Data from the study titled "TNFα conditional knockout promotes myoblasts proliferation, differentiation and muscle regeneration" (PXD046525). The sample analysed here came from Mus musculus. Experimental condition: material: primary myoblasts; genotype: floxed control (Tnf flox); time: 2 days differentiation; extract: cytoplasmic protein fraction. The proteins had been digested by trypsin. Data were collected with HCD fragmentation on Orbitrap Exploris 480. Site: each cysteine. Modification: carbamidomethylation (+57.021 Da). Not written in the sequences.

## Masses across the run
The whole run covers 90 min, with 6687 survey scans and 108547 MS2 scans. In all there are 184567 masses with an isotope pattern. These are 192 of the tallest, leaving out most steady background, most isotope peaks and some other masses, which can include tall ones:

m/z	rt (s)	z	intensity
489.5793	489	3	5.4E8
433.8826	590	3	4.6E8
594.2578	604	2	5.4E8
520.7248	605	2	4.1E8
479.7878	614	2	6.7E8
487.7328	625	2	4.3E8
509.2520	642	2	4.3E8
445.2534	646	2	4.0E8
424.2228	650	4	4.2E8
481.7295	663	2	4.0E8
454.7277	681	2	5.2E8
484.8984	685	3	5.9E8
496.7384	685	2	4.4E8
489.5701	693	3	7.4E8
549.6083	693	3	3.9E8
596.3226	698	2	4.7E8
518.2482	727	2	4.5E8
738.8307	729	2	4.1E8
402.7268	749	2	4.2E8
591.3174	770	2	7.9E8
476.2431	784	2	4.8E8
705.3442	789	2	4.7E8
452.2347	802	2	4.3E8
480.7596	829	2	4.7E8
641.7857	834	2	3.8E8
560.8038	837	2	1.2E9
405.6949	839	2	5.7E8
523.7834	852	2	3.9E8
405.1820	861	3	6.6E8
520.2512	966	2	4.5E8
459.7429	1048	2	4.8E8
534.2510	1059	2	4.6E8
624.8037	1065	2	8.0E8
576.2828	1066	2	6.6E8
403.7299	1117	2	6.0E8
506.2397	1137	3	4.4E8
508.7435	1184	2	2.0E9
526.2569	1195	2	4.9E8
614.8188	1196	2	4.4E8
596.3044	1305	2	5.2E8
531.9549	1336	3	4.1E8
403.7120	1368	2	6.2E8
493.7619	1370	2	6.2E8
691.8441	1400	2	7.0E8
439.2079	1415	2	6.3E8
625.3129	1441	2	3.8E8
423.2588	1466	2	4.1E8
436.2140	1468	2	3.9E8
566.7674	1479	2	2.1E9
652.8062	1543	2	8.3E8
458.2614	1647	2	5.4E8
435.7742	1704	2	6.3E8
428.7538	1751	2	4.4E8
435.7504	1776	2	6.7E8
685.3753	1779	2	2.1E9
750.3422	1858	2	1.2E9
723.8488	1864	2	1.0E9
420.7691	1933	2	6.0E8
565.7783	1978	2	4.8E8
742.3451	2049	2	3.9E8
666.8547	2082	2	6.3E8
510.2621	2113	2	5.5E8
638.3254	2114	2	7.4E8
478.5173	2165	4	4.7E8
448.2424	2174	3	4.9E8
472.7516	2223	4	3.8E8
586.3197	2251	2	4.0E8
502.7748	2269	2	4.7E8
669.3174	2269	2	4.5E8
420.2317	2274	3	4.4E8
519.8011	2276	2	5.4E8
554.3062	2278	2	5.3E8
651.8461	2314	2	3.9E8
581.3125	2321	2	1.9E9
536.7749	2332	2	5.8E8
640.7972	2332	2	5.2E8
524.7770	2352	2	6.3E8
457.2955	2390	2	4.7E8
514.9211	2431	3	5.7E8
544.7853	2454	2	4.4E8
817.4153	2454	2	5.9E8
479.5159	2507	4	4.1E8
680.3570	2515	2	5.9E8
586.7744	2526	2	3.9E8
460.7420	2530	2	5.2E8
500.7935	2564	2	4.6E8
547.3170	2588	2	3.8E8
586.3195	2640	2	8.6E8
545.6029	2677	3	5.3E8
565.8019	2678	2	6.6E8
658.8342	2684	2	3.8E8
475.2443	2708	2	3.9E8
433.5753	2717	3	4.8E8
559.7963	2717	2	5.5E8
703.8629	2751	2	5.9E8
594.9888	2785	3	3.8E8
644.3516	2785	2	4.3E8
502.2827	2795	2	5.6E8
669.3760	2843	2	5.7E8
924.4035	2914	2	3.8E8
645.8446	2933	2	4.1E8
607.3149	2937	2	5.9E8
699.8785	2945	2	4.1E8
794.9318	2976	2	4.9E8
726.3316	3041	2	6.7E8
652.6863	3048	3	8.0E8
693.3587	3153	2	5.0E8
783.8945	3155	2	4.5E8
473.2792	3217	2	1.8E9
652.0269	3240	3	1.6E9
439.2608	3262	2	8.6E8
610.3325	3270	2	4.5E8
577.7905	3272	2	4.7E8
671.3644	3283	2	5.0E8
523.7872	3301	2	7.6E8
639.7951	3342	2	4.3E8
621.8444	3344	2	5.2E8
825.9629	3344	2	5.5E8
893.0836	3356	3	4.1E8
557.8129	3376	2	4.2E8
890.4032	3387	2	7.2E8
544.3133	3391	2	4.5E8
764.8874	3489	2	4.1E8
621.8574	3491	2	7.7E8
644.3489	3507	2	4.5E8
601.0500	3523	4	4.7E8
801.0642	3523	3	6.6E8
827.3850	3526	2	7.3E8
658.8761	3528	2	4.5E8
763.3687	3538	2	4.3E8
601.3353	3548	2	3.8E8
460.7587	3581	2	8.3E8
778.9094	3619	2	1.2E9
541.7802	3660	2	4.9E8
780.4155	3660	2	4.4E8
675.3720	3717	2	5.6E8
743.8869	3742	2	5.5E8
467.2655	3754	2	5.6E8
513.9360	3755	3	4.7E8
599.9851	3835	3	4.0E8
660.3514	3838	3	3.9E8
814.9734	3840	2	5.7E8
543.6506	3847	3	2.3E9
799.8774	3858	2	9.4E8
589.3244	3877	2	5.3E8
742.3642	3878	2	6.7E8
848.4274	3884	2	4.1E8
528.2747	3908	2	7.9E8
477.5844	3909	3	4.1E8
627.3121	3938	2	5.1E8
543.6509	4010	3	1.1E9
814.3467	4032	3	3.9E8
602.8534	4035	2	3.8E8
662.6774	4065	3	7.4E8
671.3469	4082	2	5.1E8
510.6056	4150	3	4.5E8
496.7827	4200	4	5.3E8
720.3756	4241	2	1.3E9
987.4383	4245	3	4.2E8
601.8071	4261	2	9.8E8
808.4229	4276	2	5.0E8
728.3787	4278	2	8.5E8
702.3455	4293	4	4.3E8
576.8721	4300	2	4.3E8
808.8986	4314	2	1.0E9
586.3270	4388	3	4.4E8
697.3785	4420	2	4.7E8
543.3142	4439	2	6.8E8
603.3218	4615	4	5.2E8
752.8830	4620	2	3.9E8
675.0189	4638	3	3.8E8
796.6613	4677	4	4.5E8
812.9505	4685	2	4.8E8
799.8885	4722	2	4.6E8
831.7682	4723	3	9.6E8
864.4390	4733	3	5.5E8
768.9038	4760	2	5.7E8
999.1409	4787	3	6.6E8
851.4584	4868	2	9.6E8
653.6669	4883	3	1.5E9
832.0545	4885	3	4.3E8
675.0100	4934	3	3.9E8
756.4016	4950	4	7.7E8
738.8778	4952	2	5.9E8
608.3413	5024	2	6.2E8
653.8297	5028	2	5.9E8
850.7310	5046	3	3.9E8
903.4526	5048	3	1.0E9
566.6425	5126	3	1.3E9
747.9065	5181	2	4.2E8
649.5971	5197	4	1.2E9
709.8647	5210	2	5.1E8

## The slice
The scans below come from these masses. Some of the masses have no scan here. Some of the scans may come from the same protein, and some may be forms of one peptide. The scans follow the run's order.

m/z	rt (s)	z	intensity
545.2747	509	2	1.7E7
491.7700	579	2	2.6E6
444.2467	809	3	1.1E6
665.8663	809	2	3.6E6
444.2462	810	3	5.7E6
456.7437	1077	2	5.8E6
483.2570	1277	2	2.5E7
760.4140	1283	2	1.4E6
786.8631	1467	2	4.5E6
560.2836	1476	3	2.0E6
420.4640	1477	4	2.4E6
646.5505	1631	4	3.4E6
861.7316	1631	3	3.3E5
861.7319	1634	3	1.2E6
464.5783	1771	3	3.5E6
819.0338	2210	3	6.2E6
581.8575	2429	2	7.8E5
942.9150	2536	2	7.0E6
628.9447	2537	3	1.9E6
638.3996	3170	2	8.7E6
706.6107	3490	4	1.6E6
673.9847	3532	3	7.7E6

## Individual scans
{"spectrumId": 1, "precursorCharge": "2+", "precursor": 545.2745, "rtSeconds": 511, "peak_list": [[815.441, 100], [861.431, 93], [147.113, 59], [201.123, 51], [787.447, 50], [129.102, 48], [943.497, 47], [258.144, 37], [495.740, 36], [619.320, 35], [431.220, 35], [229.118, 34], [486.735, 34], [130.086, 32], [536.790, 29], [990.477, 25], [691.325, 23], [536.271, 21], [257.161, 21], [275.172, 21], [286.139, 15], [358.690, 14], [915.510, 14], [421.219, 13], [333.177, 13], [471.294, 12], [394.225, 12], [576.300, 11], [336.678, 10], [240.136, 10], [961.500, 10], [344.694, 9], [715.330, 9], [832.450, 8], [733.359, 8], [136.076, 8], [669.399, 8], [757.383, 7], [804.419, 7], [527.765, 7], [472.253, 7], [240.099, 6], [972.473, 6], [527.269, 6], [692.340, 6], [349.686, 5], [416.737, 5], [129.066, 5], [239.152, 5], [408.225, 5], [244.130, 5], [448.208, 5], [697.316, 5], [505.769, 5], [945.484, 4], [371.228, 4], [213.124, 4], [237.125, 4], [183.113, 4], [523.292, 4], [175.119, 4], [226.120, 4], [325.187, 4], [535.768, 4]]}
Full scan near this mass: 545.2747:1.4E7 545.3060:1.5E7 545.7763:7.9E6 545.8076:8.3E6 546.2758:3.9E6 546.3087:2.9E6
Marked peaks: 147.113 -> y1 +K, 333.177 -> y3 +GE, 448.208 -> y4 +D, 576.300 -> y5 +K, 691.325 -> y6 +D, 804.419 -> y7 +L, 861.431 -> y8 +G, 431.220 -> y8²⁺, 990.477 -> y9 +E, 495.740 -> y9²⁺, 229.118 -> b2 +VE, 286.139 -> b3 +G, 129.102 -> y1-H2O, 130.086 -> y1-NH3, 972.473 -> y9-H2O, 486.735 -> y9-H2O²⁺, 201.123 -> a2, 258.144 -> a3, 536.271 -> parent-H2O²⁺, 244.130 -> internal DK
Rank 1: VEGLDKDGEK (prob. 0.99)

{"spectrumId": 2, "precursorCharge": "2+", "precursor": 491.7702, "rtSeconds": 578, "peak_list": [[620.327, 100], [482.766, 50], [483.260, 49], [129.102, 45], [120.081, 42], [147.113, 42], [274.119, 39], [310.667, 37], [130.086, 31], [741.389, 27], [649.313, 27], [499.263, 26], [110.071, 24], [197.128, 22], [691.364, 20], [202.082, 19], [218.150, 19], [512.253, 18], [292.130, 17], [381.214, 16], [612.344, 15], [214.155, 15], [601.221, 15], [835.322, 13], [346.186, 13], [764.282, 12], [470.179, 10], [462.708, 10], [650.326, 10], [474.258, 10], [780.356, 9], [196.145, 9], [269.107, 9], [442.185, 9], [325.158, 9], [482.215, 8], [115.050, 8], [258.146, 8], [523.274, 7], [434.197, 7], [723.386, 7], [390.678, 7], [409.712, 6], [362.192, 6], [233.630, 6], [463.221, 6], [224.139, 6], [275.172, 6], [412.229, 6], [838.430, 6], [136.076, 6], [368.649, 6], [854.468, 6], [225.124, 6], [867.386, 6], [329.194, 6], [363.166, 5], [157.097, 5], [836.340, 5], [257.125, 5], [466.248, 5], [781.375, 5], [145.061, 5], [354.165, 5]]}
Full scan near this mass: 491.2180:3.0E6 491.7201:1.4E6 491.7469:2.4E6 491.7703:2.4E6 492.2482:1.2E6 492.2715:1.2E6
Marked peaks: 147.113 -> y1 +K, 275.172 -> y2 +Q, 412.229 -> y3 +H, 499.263 -> y4 +S, 612.344 -> y5 +I, 741.389 -> y6 +E, 854.468 -> y7 +L, 129.102 -> y1-H2O, 130.086 -> y1-NH3, 258.146 -> y2-NH3, 723.386 -> y6-H2O, 362.192 -> y6-H2O²⁺, 224.139 -> b2-H2O, 225.124 -> b2-NH3, 354.165 -> b3-NH3, 409.712 -> b7-H2O²⁺, 214.155 -> a2, 482.766 -> parent-H2O²⁺, 483.260 -> parent-NH3²⁺, 110.071 -> imm. H
Rank 1: QLEISHQK (prob. 0.99)
Probably co-isolated: GGSMHMYAK [z=2] - 115.050 -> b2, 202.082 -> b3, 218.150 -> y2, 381.214 -> y3, 470.179 -> b5, 512.253 -> y4, 601.221 -> b6, 649.313 -> y5, 764.282 -> b7, 780.356 -> y6, 835.322 -> b8, 867.386 -> y7

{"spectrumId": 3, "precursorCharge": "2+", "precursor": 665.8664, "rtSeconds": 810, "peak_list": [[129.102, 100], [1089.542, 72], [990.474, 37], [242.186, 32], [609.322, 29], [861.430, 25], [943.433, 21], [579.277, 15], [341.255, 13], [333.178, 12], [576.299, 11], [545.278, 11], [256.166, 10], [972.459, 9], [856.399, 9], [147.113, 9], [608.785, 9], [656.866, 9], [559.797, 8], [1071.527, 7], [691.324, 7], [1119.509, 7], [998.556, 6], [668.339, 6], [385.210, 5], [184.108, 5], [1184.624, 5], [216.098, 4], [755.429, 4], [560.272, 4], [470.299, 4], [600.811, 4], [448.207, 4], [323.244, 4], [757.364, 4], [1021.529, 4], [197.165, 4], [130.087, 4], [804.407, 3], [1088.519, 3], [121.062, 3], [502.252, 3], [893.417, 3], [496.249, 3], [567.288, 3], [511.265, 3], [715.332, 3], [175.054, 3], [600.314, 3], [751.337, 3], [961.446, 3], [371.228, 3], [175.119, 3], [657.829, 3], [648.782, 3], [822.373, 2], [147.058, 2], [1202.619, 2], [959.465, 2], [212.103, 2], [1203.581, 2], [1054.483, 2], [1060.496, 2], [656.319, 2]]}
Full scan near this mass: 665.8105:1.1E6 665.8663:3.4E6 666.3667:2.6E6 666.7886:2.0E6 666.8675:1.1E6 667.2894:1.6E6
Relative to scan 1, the neutral mass is about 241.18 Da heavier. Recurring here: scan 1's y1, y3, y4, y5, y6, y7, y8 and y9. Moved by the same mass: scan 1's b2 to 470.299 (b4 here).
Marked peaks: 147.113 -> y1 +K, 333.178 -> y3 +GE, 448.207 -> y4 +D, 576.299 -> y5 +K, 691.324 -> y6 +D, 804.407 -> y7 +L, 861.430 -> y8 +G, 990.474 -> y9 +E, 1089.542 -> y10 +V, 545.278 -> y10²⁺, 609.322 -> y11²⁺ +K, 242.186 -> b2 +LK, 341.255 -> b3 +V, 470.299 -> b4 +E, 755.429 -> b7 +GLD, 998.556 -> b9 +KD, 1184.624 -> b11 +GE, 129.102 -> y1-H2O, 130.087 -> y1-NH3, 972.459 -> y9-H2O, 1071.527 -> y10-H2O, 600.314 -> y11-H2O²⁺, 600.811 -> y11-NH3²⁺, 323.244 -> b3-H2O
Rank 1: LKVEGLDKDGEK (prob. 0.99)

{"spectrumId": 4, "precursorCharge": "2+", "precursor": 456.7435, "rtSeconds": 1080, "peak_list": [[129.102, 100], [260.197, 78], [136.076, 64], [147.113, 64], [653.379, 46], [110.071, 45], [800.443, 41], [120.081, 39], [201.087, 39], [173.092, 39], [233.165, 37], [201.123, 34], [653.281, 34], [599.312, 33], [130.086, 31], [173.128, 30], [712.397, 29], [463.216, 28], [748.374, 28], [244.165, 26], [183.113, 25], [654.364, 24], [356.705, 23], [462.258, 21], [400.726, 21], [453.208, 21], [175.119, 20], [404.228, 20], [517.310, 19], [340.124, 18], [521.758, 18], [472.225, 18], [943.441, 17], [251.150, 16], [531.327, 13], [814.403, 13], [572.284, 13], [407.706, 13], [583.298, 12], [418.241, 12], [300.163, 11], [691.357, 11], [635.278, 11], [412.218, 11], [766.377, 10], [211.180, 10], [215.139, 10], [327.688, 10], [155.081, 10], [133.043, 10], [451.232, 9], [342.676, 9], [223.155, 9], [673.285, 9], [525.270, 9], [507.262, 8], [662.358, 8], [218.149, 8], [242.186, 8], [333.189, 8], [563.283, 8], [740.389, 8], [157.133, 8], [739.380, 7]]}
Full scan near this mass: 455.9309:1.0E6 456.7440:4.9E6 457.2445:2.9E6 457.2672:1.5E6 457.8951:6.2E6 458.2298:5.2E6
Marked peaks: 147.113 -> y1 +K, 260.197 -> y2 +L, 462.258 -> y4 +SD, 599.312 -> y5 +H, 300.163 -> y5²⁺, 712.397 -> y6 +L, 356.705 -> y6²⁺, 201.087 -> b2 +AE, 451.232 -> b4 +LH, 653.281 -> b6 +SD, 766.377 -> b7 +L, 129.102 -> y1-H2O, 130.086 -> y1-NH3, 242.186 -> y2-H2O, 412.218 -> y7-H2O²⁺, 635.278 -> b6-H2O, 748.374 -> b7-H2O, 173.092 -> a2, 340.124 -> internal HSD, 453.208 -> internal LHSD, 110.071 -> imm. H
Rank 1: AELHSDLK (prob. 0.98)

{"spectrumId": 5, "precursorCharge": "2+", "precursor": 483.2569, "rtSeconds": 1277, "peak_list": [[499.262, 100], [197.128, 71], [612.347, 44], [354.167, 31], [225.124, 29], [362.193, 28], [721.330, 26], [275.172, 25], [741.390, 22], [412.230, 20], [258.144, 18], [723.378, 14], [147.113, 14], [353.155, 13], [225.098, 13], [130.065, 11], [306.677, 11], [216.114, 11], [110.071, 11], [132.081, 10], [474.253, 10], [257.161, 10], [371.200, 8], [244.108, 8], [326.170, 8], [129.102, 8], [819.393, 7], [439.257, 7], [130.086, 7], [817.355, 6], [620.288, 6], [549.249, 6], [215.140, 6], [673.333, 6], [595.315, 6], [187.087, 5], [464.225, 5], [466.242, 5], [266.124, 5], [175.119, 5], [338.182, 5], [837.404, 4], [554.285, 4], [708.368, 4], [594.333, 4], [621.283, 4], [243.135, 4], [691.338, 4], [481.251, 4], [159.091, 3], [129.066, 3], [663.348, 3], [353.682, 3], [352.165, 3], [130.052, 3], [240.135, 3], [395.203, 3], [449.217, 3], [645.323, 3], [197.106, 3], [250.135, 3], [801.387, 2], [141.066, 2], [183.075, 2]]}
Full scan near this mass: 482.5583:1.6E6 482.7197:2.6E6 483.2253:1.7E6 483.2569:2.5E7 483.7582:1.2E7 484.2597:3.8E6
Relative to scan 2, this peptide measures about 17.03 Da lighter. Recurring here: scan 2's y1, y2, y3, y4, y5 and y6.
Marked peaks: 147.113 -> y1 +K, 275.172 -> y2 +Q, 412.230 -> y3 +H, 499.262 -> y4 +S, 250.135 -> y4²⁺, 612.347 -> y5 +I, 306.677 -> y5²⁺, 741.390 -> y6 +E, 371.200 -> y6²⁺, 225.124 -> b2 +(pyro)-QL, 354.167 -> b3 +E, 554.285 -> b5 +IS, 691.338 -> b6 +H, 129.102 -> y1-H2O, 130.086 -> y1-NH3, 257.161 -> y2-H2O, 258.144 -> y2-NH3, 395.203 -> y3-NH3, 481.251 -> y4-H2O, 594.333 -> y5-H2O, 595.315 -> y5-NH3, 723.378 -> y6-H2O, 362.193 -> y6-H2O²⁺, 673.333 -> b6-H2O, 801.387 -> b7-H2O, 197.128 -> a2, 326.170 -> a3, 663.348 -> a6, 474.253 -> parent-H2O²⁺, 197.106 -> internal SH-CO, 215.140 -> internal LE-CO, 225.098 -> internal SH, 243.135 -> internal LE, 266.124 -> internal HQ, 338.182 -> internal ISH, 353.155 -> internal SHQ, 466.242 -> internal ISHQ, 110.071 -> imm. H
Rank 1: (pyro)-QLEISHQK (prob. 0.99)

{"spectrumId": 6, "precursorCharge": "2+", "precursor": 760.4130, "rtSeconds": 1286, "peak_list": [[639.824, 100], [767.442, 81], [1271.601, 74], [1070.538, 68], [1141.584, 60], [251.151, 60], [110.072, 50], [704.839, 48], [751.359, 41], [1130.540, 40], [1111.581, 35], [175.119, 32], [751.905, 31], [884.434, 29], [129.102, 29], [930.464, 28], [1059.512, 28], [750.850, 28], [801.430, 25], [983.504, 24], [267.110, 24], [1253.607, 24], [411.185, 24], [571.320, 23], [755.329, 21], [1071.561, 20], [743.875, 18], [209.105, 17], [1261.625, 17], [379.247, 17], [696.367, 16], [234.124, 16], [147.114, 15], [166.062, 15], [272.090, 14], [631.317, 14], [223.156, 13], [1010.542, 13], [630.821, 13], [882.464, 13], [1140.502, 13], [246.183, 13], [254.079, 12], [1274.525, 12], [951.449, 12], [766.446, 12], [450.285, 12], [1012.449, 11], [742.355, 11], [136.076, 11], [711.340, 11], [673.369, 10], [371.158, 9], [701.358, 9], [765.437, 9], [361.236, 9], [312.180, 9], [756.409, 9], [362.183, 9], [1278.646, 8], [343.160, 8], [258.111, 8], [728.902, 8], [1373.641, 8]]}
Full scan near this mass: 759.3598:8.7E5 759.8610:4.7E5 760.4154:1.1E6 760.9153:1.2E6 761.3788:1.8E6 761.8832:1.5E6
Marked peaks: 175.119 -> y1 +R, 312.180 -> y2 +H, 884.434 -> y7, 983.504 -> y8 +V, 1070.538 -> y9 +S, 1141.584 -> y10 +A, 1278.646 -> y11 +H, 639.824 -> y11²⁺, 696.367 -> y12²⁺ +L, 379.247 -> b3 +KLH, 450.285 -> b4 +A, 765.437 -> b7 +SVE, 1261.625 -> y11-NH3, 630.821 -> y11-H2O²⁺, 631.317 -> y11-NH3²⁺, 361.236 -> b3-H2O, 751.905 -> parent-NH3²⁺, 110.072 -> imm. H
Rank 1: KLHASVEALVCHR (prob. 0.99)
Probably co-isolated: LHCTQDPVPEAVR [z=2] - 251.151 -> b2, 411.185 -> b3, 571.320 -> y5, 767.442 -> y7, 1111.581 -> y10

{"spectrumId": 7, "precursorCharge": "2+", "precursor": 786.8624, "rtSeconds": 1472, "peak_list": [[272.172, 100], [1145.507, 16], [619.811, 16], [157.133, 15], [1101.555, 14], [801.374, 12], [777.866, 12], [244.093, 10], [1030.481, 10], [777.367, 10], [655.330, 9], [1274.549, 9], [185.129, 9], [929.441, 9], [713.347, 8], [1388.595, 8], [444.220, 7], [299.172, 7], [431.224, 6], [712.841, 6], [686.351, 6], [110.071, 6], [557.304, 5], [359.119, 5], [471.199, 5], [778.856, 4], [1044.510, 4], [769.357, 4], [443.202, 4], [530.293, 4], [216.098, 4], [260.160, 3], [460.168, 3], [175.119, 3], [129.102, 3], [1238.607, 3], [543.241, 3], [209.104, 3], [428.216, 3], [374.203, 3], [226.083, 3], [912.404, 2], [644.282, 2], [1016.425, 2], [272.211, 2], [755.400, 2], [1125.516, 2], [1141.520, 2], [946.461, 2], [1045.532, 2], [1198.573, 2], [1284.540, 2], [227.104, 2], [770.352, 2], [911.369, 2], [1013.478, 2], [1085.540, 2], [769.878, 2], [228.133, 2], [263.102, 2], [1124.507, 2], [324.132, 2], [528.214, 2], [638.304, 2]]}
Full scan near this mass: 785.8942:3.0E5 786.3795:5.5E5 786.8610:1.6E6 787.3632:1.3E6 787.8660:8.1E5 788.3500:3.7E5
Marked peaks: 175.119 -> y1 +R, 272.172 -> y2 +P, 444.220 -> y4 +GD, 557.304 -> y5 +L, 686.351 -> y6 +E, 801.374 -> y7 +D, 929.441 -> y8 +Q, 1030.481 -> y9 +T, 1145.507 -> y10 +D, 1274.549 -> y11 +E, 1388.595 -> y12 +N, 185.129 -> b2 +AL, 299.172 -> b3 +N, 428.216 -> b4 +E, 543.241 -> b5 +D, 1016.425 -> b9, 912.404 -> y8-NH3, 157.133 -> a2, 216.098 -> internal NE-CO, 226.083 -> internal NE-H2O, 228.133 -> internal LN, 244.093 -> internal NE, 359.119 -> internal NED, 460.168 -> internal NEDT
Rank 1: ALNEDTQDELGDPR (prob. 0.99)

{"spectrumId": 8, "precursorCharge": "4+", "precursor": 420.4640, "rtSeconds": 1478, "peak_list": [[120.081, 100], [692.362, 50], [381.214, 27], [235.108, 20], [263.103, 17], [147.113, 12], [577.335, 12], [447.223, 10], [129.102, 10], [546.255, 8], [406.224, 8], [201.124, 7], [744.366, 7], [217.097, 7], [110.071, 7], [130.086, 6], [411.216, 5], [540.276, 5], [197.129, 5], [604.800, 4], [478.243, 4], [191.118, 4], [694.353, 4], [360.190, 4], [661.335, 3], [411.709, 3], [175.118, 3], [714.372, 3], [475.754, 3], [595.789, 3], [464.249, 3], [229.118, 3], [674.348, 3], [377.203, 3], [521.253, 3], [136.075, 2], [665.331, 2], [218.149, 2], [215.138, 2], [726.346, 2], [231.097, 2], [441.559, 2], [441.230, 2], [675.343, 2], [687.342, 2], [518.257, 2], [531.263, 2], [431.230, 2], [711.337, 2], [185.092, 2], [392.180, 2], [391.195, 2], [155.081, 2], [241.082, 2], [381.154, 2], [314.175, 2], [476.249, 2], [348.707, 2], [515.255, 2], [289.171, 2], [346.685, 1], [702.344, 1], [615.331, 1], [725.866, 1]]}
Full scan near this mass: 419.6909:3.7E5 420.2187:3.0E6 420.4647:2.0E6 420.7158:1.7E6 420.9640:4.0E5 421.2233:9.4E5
Marked peaks: 147.113 -> y1 +K, 377.203 -> y3 +TE, 314.175 -> y5²⁺ +HL, 714.372 -> y6 +S, 475.754 -> y8²⁺ +HV, 540.276 -> y9²⁺ +E, 604.800 -> y10²⁺ +E, 661.335 -> y11²⁺ +L, 441.230 -> y11³⁺, 725.866 -> y12²⁺ +E, 229.118 -> b2 +VE, 702.344 -> b12²⁺, 129.102 -> y1-H2O, 130.086 -> y1-NH3, 531.263 -> y9-H2O²⁺, 595.789 -> y10-H2O²⁺, 201.124 -> a2, 110.071 -> imm. H
Rank 1: VEELEEHVSHLTEK (prob. 0.99)

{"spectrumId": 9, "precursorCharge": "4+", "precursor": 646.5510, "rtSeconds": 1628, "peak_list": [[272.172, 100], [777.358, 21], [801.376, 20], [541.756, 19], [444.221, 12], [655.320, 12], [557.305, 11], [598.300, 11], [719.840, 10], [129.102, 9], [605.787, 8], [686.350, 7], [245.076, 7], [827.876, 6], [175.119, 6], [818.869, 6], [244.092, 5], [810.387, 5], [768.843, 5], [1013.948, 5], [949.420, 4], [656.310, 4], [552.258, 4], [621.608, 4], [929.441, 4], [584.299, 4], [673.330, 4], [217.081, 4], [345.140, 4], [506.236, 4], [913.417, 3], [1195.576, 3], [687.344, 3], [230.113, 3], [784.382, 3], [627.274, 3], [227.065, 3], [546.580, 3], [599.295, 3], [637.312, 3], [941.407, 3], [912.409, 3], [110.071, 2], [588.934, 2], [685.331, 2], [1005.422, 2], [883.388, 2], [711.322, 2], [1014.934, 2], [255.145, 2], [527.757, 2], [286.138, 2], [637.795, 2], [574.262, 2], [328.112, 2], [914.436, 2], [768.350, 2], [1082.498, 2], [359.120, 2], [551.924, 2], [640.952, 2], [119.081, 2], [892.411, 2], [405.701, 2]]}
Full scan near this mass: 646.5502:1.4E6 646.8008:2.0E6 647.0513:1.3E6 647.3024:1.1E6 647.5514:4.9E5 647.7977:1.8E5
Compared with scan 7, this peptide measures about 1010.46 Da heavier. Shared peaks include scan 7's y1, y2, y4, y5, y6, y7 and y8. Shifted by that mass: that scan's b2 to 1195.576 (b11 here).
Marked peaks: 175.119 -> y1 +R, 272.172 -> y2 +P, 444.221 -> y4 +GD, 557.305 -> y5 +L, 686.350 -> y6 +E, 801.376 -> y7 +D, 929.441 -> y8 +Q, 574.262 -> b5, 673.330 -> b6 +V, 810.387 -> b7 +H, 405.701 -> b7²⁺, 506.236 -> b9²⁺ +SN, 1082.498 -> b10 +A, 541.756 -> b10²⁺, 1195.576 -> b11 +L, 598.300 -> b11²⁺, 655.320 -> b12²⁺ +N, 719.840 -> b13²⁺ +E, 777.358 -> b14²⁺ +D, 827.876 -> b15²⁺ +T, 552.258 -> b15³⁺, 949.420 -> b17²⁺ +QD, 1013.948 -> b18²⁺ +E, 255.145 -> y2-NH3, 912.409 -> y8-NH3, 656.310 -> b6-NH3, 711.322 -> b13-NH3²⁺, 768.350 -> b14-H2O²⁺, 768.843 -> b14-NH3²⁺, 818.869 -> b15-H2O²⁺, 883.388 -> b16-NH3²⁺, 1005.422 -> b18-NH3²⁺, 217.081 -> internal DT, 227.065 -> internal ED-H2O, 230.113 -> internal TQ, 244.092 -> internal NE, 245.076 -> internal ED, 286.138 -> internal LGD, 345.140 -> internal DTQ, 359.120 -> internal NED, 110.071 -> imm. H
Rank 1: KDAQMVHSNALNEDTQDELGDPR (prob. 0.99)

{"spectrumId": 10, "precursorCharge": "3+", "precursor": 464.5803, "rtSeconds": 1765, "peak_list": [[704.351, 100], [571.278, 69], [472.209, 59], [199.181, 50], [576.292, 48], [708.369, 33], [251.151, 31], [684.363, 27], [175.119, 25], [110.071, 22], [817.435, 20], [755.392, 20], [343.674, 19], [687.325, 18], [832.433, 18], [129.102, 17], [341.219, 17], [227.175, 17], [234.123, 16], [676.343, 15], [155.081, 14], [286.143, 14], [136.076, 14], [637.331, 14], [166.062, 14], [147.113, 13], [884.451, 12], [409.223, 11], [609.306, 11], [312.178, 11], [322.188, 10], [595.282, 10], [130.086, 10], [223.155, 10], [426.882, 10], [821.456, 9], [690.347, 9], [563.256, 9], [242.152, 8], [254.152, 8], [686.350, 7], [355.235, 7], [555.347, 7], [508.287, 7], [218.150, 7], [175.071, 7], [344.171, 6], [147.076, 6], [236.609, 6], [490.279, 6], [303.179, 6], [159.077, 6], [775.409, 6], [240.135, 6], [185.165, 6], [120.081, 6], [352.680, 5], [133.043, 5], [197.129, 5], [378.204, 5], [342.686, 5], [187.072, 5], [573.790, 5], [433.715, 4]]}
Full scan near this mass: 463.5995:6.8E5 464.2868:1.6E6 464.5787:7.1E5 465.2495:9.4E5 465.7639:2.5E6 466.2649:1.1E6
Against scan 6, this peptide measures about 128.09 Da lighter. Shared peaks include scan 6's y1 and y2. Moved by the same mass: that scan's b3 to 251.151 (b2 here), b4 to 322.188 (b3 here), b7 to 637.331 (b6 here).
Marked peaks: 175.119 -> y1 +R, 312.178 -> y2 +H, 472.209 -> y3 +C, 236.609 -> y3²⁺, 571.278 -> y4 +V, 286.143 -> y4²⁺, 684.363 -> y5 +L, 342.686 -> y5²⁺, 378.204 -> y6²⁺ +A, 426.882 -> y11³⁺, 251.151 -> b2 +LH, 322.188 -> b3 +A, 409.223 -> b4 +S, 508.287 -> b5 +V, 637.331 -> b6 +E, 708.369 -> b7 +A, 821.456 -> b8 +L, 609.306 -> b11²⁺ +VCH, 433.715 -> y7-H2O²⁺, 490.279 -> b5-H2O, 223.155 -> a2, 159.077 -> internal AS, 110.071 -> imm. H, 133.043 -> imm. C(cam)
Rank 1: LHASVEALVCHR (prob. 0.99)

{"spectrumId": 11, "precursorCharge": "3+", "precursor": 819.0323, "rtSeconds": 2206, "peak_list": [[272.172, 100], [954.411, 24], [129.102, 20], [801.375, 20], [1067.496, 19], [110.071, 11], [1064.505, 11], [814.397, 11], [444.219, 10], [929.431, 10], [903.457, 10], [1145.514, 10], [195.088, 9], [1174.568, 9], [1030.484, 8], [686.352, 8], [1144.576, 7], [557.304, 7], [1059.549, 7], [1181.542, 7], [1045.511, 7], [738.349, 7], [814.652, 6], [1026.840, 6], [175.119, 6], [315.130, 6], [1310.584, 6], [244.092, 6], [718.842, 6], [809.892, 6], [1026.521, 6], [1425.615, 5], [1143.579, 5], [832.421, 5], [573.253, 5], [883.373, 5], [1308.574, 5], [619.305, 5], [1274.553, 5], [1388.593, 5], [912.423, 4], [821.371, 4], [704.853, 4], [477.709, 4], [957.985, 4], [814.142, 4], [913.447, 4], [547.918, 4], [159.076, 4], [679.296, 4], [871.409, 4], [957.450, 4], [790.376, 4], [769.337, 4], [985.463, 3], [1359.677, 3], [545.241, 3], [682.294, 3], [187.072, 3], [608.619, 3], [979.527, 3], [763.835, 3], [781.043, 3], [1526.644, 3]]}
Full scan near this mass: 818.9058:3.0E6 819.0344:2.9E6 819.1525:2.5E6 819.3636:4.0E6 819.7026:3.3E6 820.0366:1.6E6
Against scan 9, the neutral mass is about 128.10 Da lighter. Recurring here: scan 9's y1, y2, y4, y5, y6, y7 and y8. Moved by the same mass, divided by the ion's charge: scan 9's b6 to 545.241 (b5 here), b7 to 682.294 (b6 here), b10 to 954.411 (b9 here), b10²⁺ to 477.709 (b9²⁺ here), b11 to 1067.496 (b10 here).
Marked peaks: 175.119 -> y1 +R, 272.172 -> y2 +P, 444.219 -> y4 +GD, 557.304 -> y5 +L, 686.352 -> y6 +E, 801.375 -> y7 +D, 929.431 -> y8 +Q, 1030.484 -> y9 +T, 1145.514 -> y10 +D, 573.253 -> y10²⁺, 1274.553 -> y11 +E, 1388.593 -> y12 +N, 187.072 -> b2 +DA, 315.130 -> b3 +Q, 545.241 -> b5 +MV, 682.294 -> b6 +H, 769.337 -> b7 +S, 883.373 -> b8 +N, 954.411 -> b9 +A, 477.709 -> b9²⁺, 1067.496 -> b10 +L, 1181.542 -> b11 +N, 1310.584 -> b12 +E, 1425.615 -> b13 +D, 1526.644 -> b14 +T, 763.835 -> b14²⁺, 159.076 -> a2, 244.092 -> internal NE, 110.071 -> imm. H
Rank 1: DAQMVHSNALNEDTQDELGDPR (prob. 0.99)

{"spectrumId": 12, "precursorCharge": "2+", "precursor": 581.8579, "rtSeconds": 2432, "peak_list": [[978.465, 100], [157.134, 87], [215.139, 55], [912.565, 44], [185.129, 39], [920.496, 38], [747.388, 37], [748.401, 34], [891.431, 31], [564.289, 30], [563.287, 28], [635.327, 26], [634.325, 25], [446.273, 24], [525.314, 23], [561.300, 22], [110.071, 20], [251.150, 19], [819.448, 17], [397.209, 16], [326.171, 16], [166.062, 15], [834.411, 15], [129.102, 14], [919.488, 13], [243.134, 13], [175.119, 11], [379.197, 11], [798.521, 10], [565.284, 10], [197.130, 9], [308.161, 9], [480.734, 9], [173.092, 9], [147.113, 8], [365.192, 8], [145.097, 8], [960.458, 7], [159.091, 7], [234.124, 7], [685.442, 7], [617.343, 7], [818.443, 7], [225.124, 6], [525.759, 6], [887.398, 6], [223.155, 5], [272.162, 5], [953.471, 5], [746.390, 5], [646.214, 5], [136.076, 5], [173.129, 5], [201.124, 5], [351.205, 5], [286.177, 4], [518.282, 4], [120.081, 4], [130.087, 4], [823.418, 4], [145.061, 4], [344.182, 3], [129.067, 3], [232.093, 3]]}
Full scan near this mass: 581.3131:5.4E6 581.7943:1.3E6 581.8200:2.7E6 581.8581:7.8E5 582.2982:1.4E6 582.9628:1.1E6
Marked peaks: 175.119 -> y1 +R, 685.442 -> y6, 798.521 -> y7 +L, 912.565 -> y8 +N, 525.314 -> y9²⁺ +H, 251.150 -> b2 +IH, 365.192 -> b3 +N, 223.155 -> a2, 110.071 -> imm. H
Rank 1: IHNLNVILAR (prob. 0.80); or something else (prob. 0.20)

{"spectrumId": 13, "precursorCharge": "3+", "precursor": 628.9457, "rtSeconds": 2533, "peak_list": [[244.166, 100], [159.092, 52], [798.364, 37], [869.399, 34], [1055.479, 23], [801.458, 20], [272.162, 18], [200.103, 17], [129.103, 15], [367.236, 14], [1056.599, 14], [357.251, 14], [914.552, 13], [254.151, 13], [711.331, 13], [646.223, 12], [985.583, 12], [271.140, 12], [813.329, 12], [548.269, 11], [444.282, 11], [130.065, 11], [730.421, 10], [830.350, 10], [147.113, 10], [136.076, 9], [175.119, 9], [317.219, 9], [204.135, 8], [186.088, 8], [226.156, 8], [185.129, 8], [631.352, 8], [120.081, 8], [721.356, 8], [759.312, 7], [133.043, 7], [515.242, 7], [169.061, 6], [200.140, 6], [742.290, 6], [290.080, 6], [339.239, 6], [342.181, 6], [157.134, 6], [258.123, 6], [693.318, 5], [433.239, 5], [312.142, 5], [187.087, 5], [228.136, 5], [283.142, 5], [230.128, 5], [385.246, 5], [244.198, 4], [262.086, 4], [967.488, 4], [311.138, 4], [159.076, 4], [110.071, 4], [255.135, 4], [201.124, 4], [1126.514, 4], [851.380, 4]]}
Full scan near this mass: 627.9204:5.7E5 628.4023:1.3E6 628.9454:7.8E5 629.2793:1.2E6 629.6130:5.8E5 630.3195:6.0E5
Marked peaks: 147.113 -> y1 +K, 204.135 -> y2 +G, 433.239 -> y4 +QT, 548.269 -> y5 +D, 711.331 -> y6 +Y, 798.364 -> y7 +S, 869.399 -> y8 +A, 1055.479 -> y9 +W, 1126.514 -> y10 +A, 186.088 -> b2 +GQ, 646.223 -> b6, 759.312 -> b7 +L, 830.350 -> b8 +A, 129.103 -> y1-H2O, 693.318 -> y6-H2O, 851.380 -> y8-H2O, 169.061 -> b2-NH3, 742.290 -> b7-NH3, 813.329 -> b8-NH3, 133.043 -> imm. C(cam), 136.076 -> imm. Y, 159.092 -> imm. W
Rank 1: GQCGENLAWASYDQTGK (prob. 0.99)
Probably co-isolated: AQAALAVNISAAR [z=2] - 175.119 -> y1, 200.103 -> b2, 271.140 -> b3, 342.181 -> b4, 631.352 -> y6, 730.421 -> y7, 801.458 -> y8, 985.583 -> y10

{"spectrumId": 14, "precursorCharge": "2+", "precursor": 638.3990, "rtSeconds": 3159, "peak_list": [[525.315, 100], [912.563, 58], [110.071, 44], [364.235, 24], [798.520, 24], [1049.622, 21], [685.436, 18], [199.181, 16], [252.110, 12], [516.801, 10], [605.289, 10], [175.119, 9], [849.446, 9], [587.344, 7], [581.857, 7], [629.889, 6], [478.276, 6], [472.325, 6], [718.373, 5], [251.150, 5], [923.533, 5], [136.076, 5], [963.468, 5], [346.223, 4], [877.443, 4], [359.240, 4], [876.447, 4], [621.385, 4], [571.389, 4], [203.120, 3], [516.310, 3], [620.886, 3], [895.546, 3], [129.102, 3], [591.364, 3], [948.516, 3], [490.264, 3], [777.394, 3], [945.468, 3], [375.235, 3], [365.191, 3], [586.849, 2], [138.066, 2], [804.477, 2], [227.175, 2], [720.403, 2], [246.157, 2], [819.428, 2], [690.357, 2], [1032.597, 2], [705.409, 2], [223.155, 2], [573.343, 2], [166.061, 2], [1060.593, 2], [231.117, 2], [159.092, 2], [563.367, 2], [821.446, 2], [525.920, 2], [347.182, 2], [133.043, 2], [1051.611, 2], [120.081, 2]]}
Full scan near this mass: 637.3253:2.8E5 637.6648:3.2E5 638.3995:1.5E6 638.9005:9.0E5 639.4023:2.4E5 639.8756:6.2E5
Marked peaks: 175.119 -> y1 +R, 246.157 -> y2 +A, 359.240 -> y3 +L, 472.325 -> y4 +I, 571.389 -> y5 +V, 685.436 -> y6 +N, 798.520 -> y7 +L, 912.563 -> y8 +N, 1049.622 -> y9 +H, 525.315 -> y9²⁺, 581.857 -> y10²⁺ +I, 227.175 -> b2 +LI, 364.235 -> b3 +H, 478.276 -> b4 +N, 591.364 -> b5 +L, 705.409 -> b6 +N, 804.477 -> b7 +V, 1032.597 -> y9-NH3, 516.801 -> y9-NH3²⁺, 346.223 -> b3-H2O, 199.181 -> a2, 563.367 -> a5, 629.889 -> parent-NH3²⁺, 223.155 -> internal IH-CO, 251.150 -> internal IH, 252.110 -> internal HN, 365.191 -> internal IHN, 110.071 -> imm. H
Rank 1: LIHNLNVILAR (prob. 0.99)

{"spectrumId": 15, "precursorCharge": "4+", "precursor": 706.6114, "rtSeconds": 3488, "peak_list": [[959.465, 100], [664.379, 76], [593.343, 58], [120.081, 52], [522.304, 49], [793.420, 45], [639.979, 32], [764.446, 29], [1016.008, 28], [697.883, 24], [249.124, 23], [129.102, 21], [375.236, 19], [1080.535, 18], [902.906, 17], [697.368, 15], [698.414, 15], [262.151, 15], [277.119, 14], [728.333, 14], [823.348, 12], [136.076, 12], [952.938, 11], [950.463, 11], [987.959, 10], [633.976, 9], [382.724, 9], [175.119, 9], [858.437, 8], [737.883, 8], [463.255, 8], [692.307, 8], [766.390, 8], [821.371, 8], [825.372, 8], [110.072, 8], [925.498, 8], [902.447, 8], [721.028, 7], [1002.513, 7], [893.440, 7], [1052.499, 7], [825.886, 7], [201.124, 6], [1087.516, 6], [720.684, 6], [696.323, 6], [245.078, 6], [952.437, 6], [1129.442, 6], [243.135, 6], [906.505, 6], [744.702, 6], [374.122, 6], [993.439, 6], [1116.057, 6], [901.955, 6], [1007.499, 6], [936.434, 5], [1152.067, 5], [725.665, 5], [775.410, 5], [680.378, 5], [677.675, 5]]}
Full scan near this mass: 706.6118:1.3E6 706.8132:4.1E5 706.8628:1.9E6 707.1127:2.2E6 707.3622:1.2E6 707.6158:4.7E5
Marked peaks: no ion series assigned
Rank 1: none found

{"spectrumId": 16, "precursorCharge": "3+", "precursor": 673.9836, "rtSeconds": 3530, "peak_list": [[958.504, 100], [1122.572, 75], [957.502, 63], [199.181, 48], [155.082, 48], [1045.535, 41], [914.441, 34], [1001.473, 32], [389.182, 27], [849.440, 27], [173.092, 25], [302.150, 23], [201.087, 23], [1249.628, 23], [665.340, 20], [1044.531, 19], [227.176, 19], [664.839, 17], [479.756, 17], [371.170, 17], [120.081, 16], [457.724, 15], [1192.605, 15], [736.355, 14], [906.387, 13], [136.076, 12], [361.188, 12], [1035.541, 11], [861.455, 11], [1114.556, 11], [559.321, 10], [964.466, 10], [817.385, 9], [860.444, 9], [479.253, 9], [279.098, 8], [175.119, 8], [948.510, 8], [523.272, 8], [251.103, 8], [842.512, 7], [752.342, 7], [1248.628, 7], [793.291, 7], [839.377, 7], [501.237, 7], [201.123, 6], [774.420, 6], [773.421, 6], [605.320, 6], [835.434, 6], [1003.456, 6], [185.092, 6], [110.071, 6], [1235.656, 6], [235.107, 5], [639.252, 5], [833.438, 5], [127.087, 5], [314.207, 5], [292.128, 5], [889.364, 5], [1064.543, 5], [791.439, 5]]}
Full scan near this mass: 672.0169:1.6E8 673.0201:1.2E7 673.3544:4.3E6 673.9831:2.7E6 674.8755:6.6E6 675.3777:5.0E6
Marked peaks: 817.385 -> y7, 914.441 -> y8 +P, 457.724 -> y8²⁺, 1001.473 -> y9 +S, 501.237 -> y9²⁺, 1114.556 -> y10 +L, 201.087 -> b2 +AE, 906.387 -> b8, 605.320 -> y11-H2O²⁺, 889.364 -> b8-NH3, 173.092 -> a2, 110.071 -> imm. H, 136.076 -> imm. Y
Rank 1: AEEGYENLLSPSDM(ox)AHIK (prob. 0.90)
Probably co-isolated: IISSVIMTEDIK [z=2] - 227.176 -> b2, 314.207 -> b3, 736.355 -> y6, 849.440 -> y7, 948.510 -> y8, 1035.541 -> y9, 1122.572 -> y10, 1235.656 -> y11

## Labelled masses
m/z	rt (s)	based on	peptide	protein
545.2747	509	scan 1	VEGLDKDGEK	Lrpap1
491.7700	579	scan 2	QLEISHQK	Lrpap1
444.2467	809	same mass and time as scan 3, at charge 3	LKVEGLDKDGEK	Lrpap1
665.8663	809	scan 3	LKVEGLDKDGEK	Lrpap1
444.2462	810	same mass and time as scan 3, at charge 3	LKVEGLDKDGEK	Lrpap1
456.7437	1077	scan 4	AELHSDLK	Lrpap1
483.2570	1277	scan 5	(pyro)-QLEISHQK	Lrpap1
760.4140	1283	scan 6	KLHASVEALVCHR	Snx2
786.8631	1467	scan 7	ALNEDTQDELGDPR	Lrpap1
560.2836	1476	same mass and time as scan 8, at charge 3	VEELEEHVSHLTEK	Fmnl3
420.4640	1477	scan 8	VEELEEHVSHLTEK	Fmnl3
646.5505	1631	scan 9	KDAQMVHSNALNEDTQDELGDPR	Lrpap1
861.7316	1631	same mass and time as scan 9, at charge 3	KDAQMVHSNALNEDTQDELGDPR	Lrpap1
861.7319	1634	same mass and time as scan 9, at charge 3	KDAQMVHSNALNEDTQDELGDPR	Lrpap1
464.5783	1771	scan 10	LHASVEALVCHR	Snx2
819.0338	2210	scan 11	DAQMVHSNALNEDTQDELGDPR	Lrpap1
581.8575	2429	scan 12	IHNLNVILAR (uncertain)	Lrpap1, if the peptide is right
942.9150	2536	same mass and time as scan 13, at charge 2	GQCGENLAWASYDQTGK	Glipr2
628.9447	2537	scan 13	GQCGENLAWASYDQTGK	Glipr2
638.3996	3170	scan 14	LIHNLNVILAR	Lrpap1
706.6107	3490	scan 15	not assigned	-
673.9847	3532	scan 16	AEEGYENLLSPSDM(ox)AHIK	Lrpap1

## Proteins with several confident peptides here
- Scans 1, 2, 3, 4, 5, 7, 9, 11, 14 and 16: 9 peptides of Alpha-2-macroglobulin receptor-associated protein (Lrpap1, P55302). These scans cover residues 80-87, 99-110, 114-124, 131-153, 199-216 and 300-307 of its 360 residues. Scan 12 may belong here too.
- Scans 6 and 10: 2 peptides of Sorting nexin-2 (Snx2, Q9CWK8). These scans cover residues 322-334 of its 519 residues.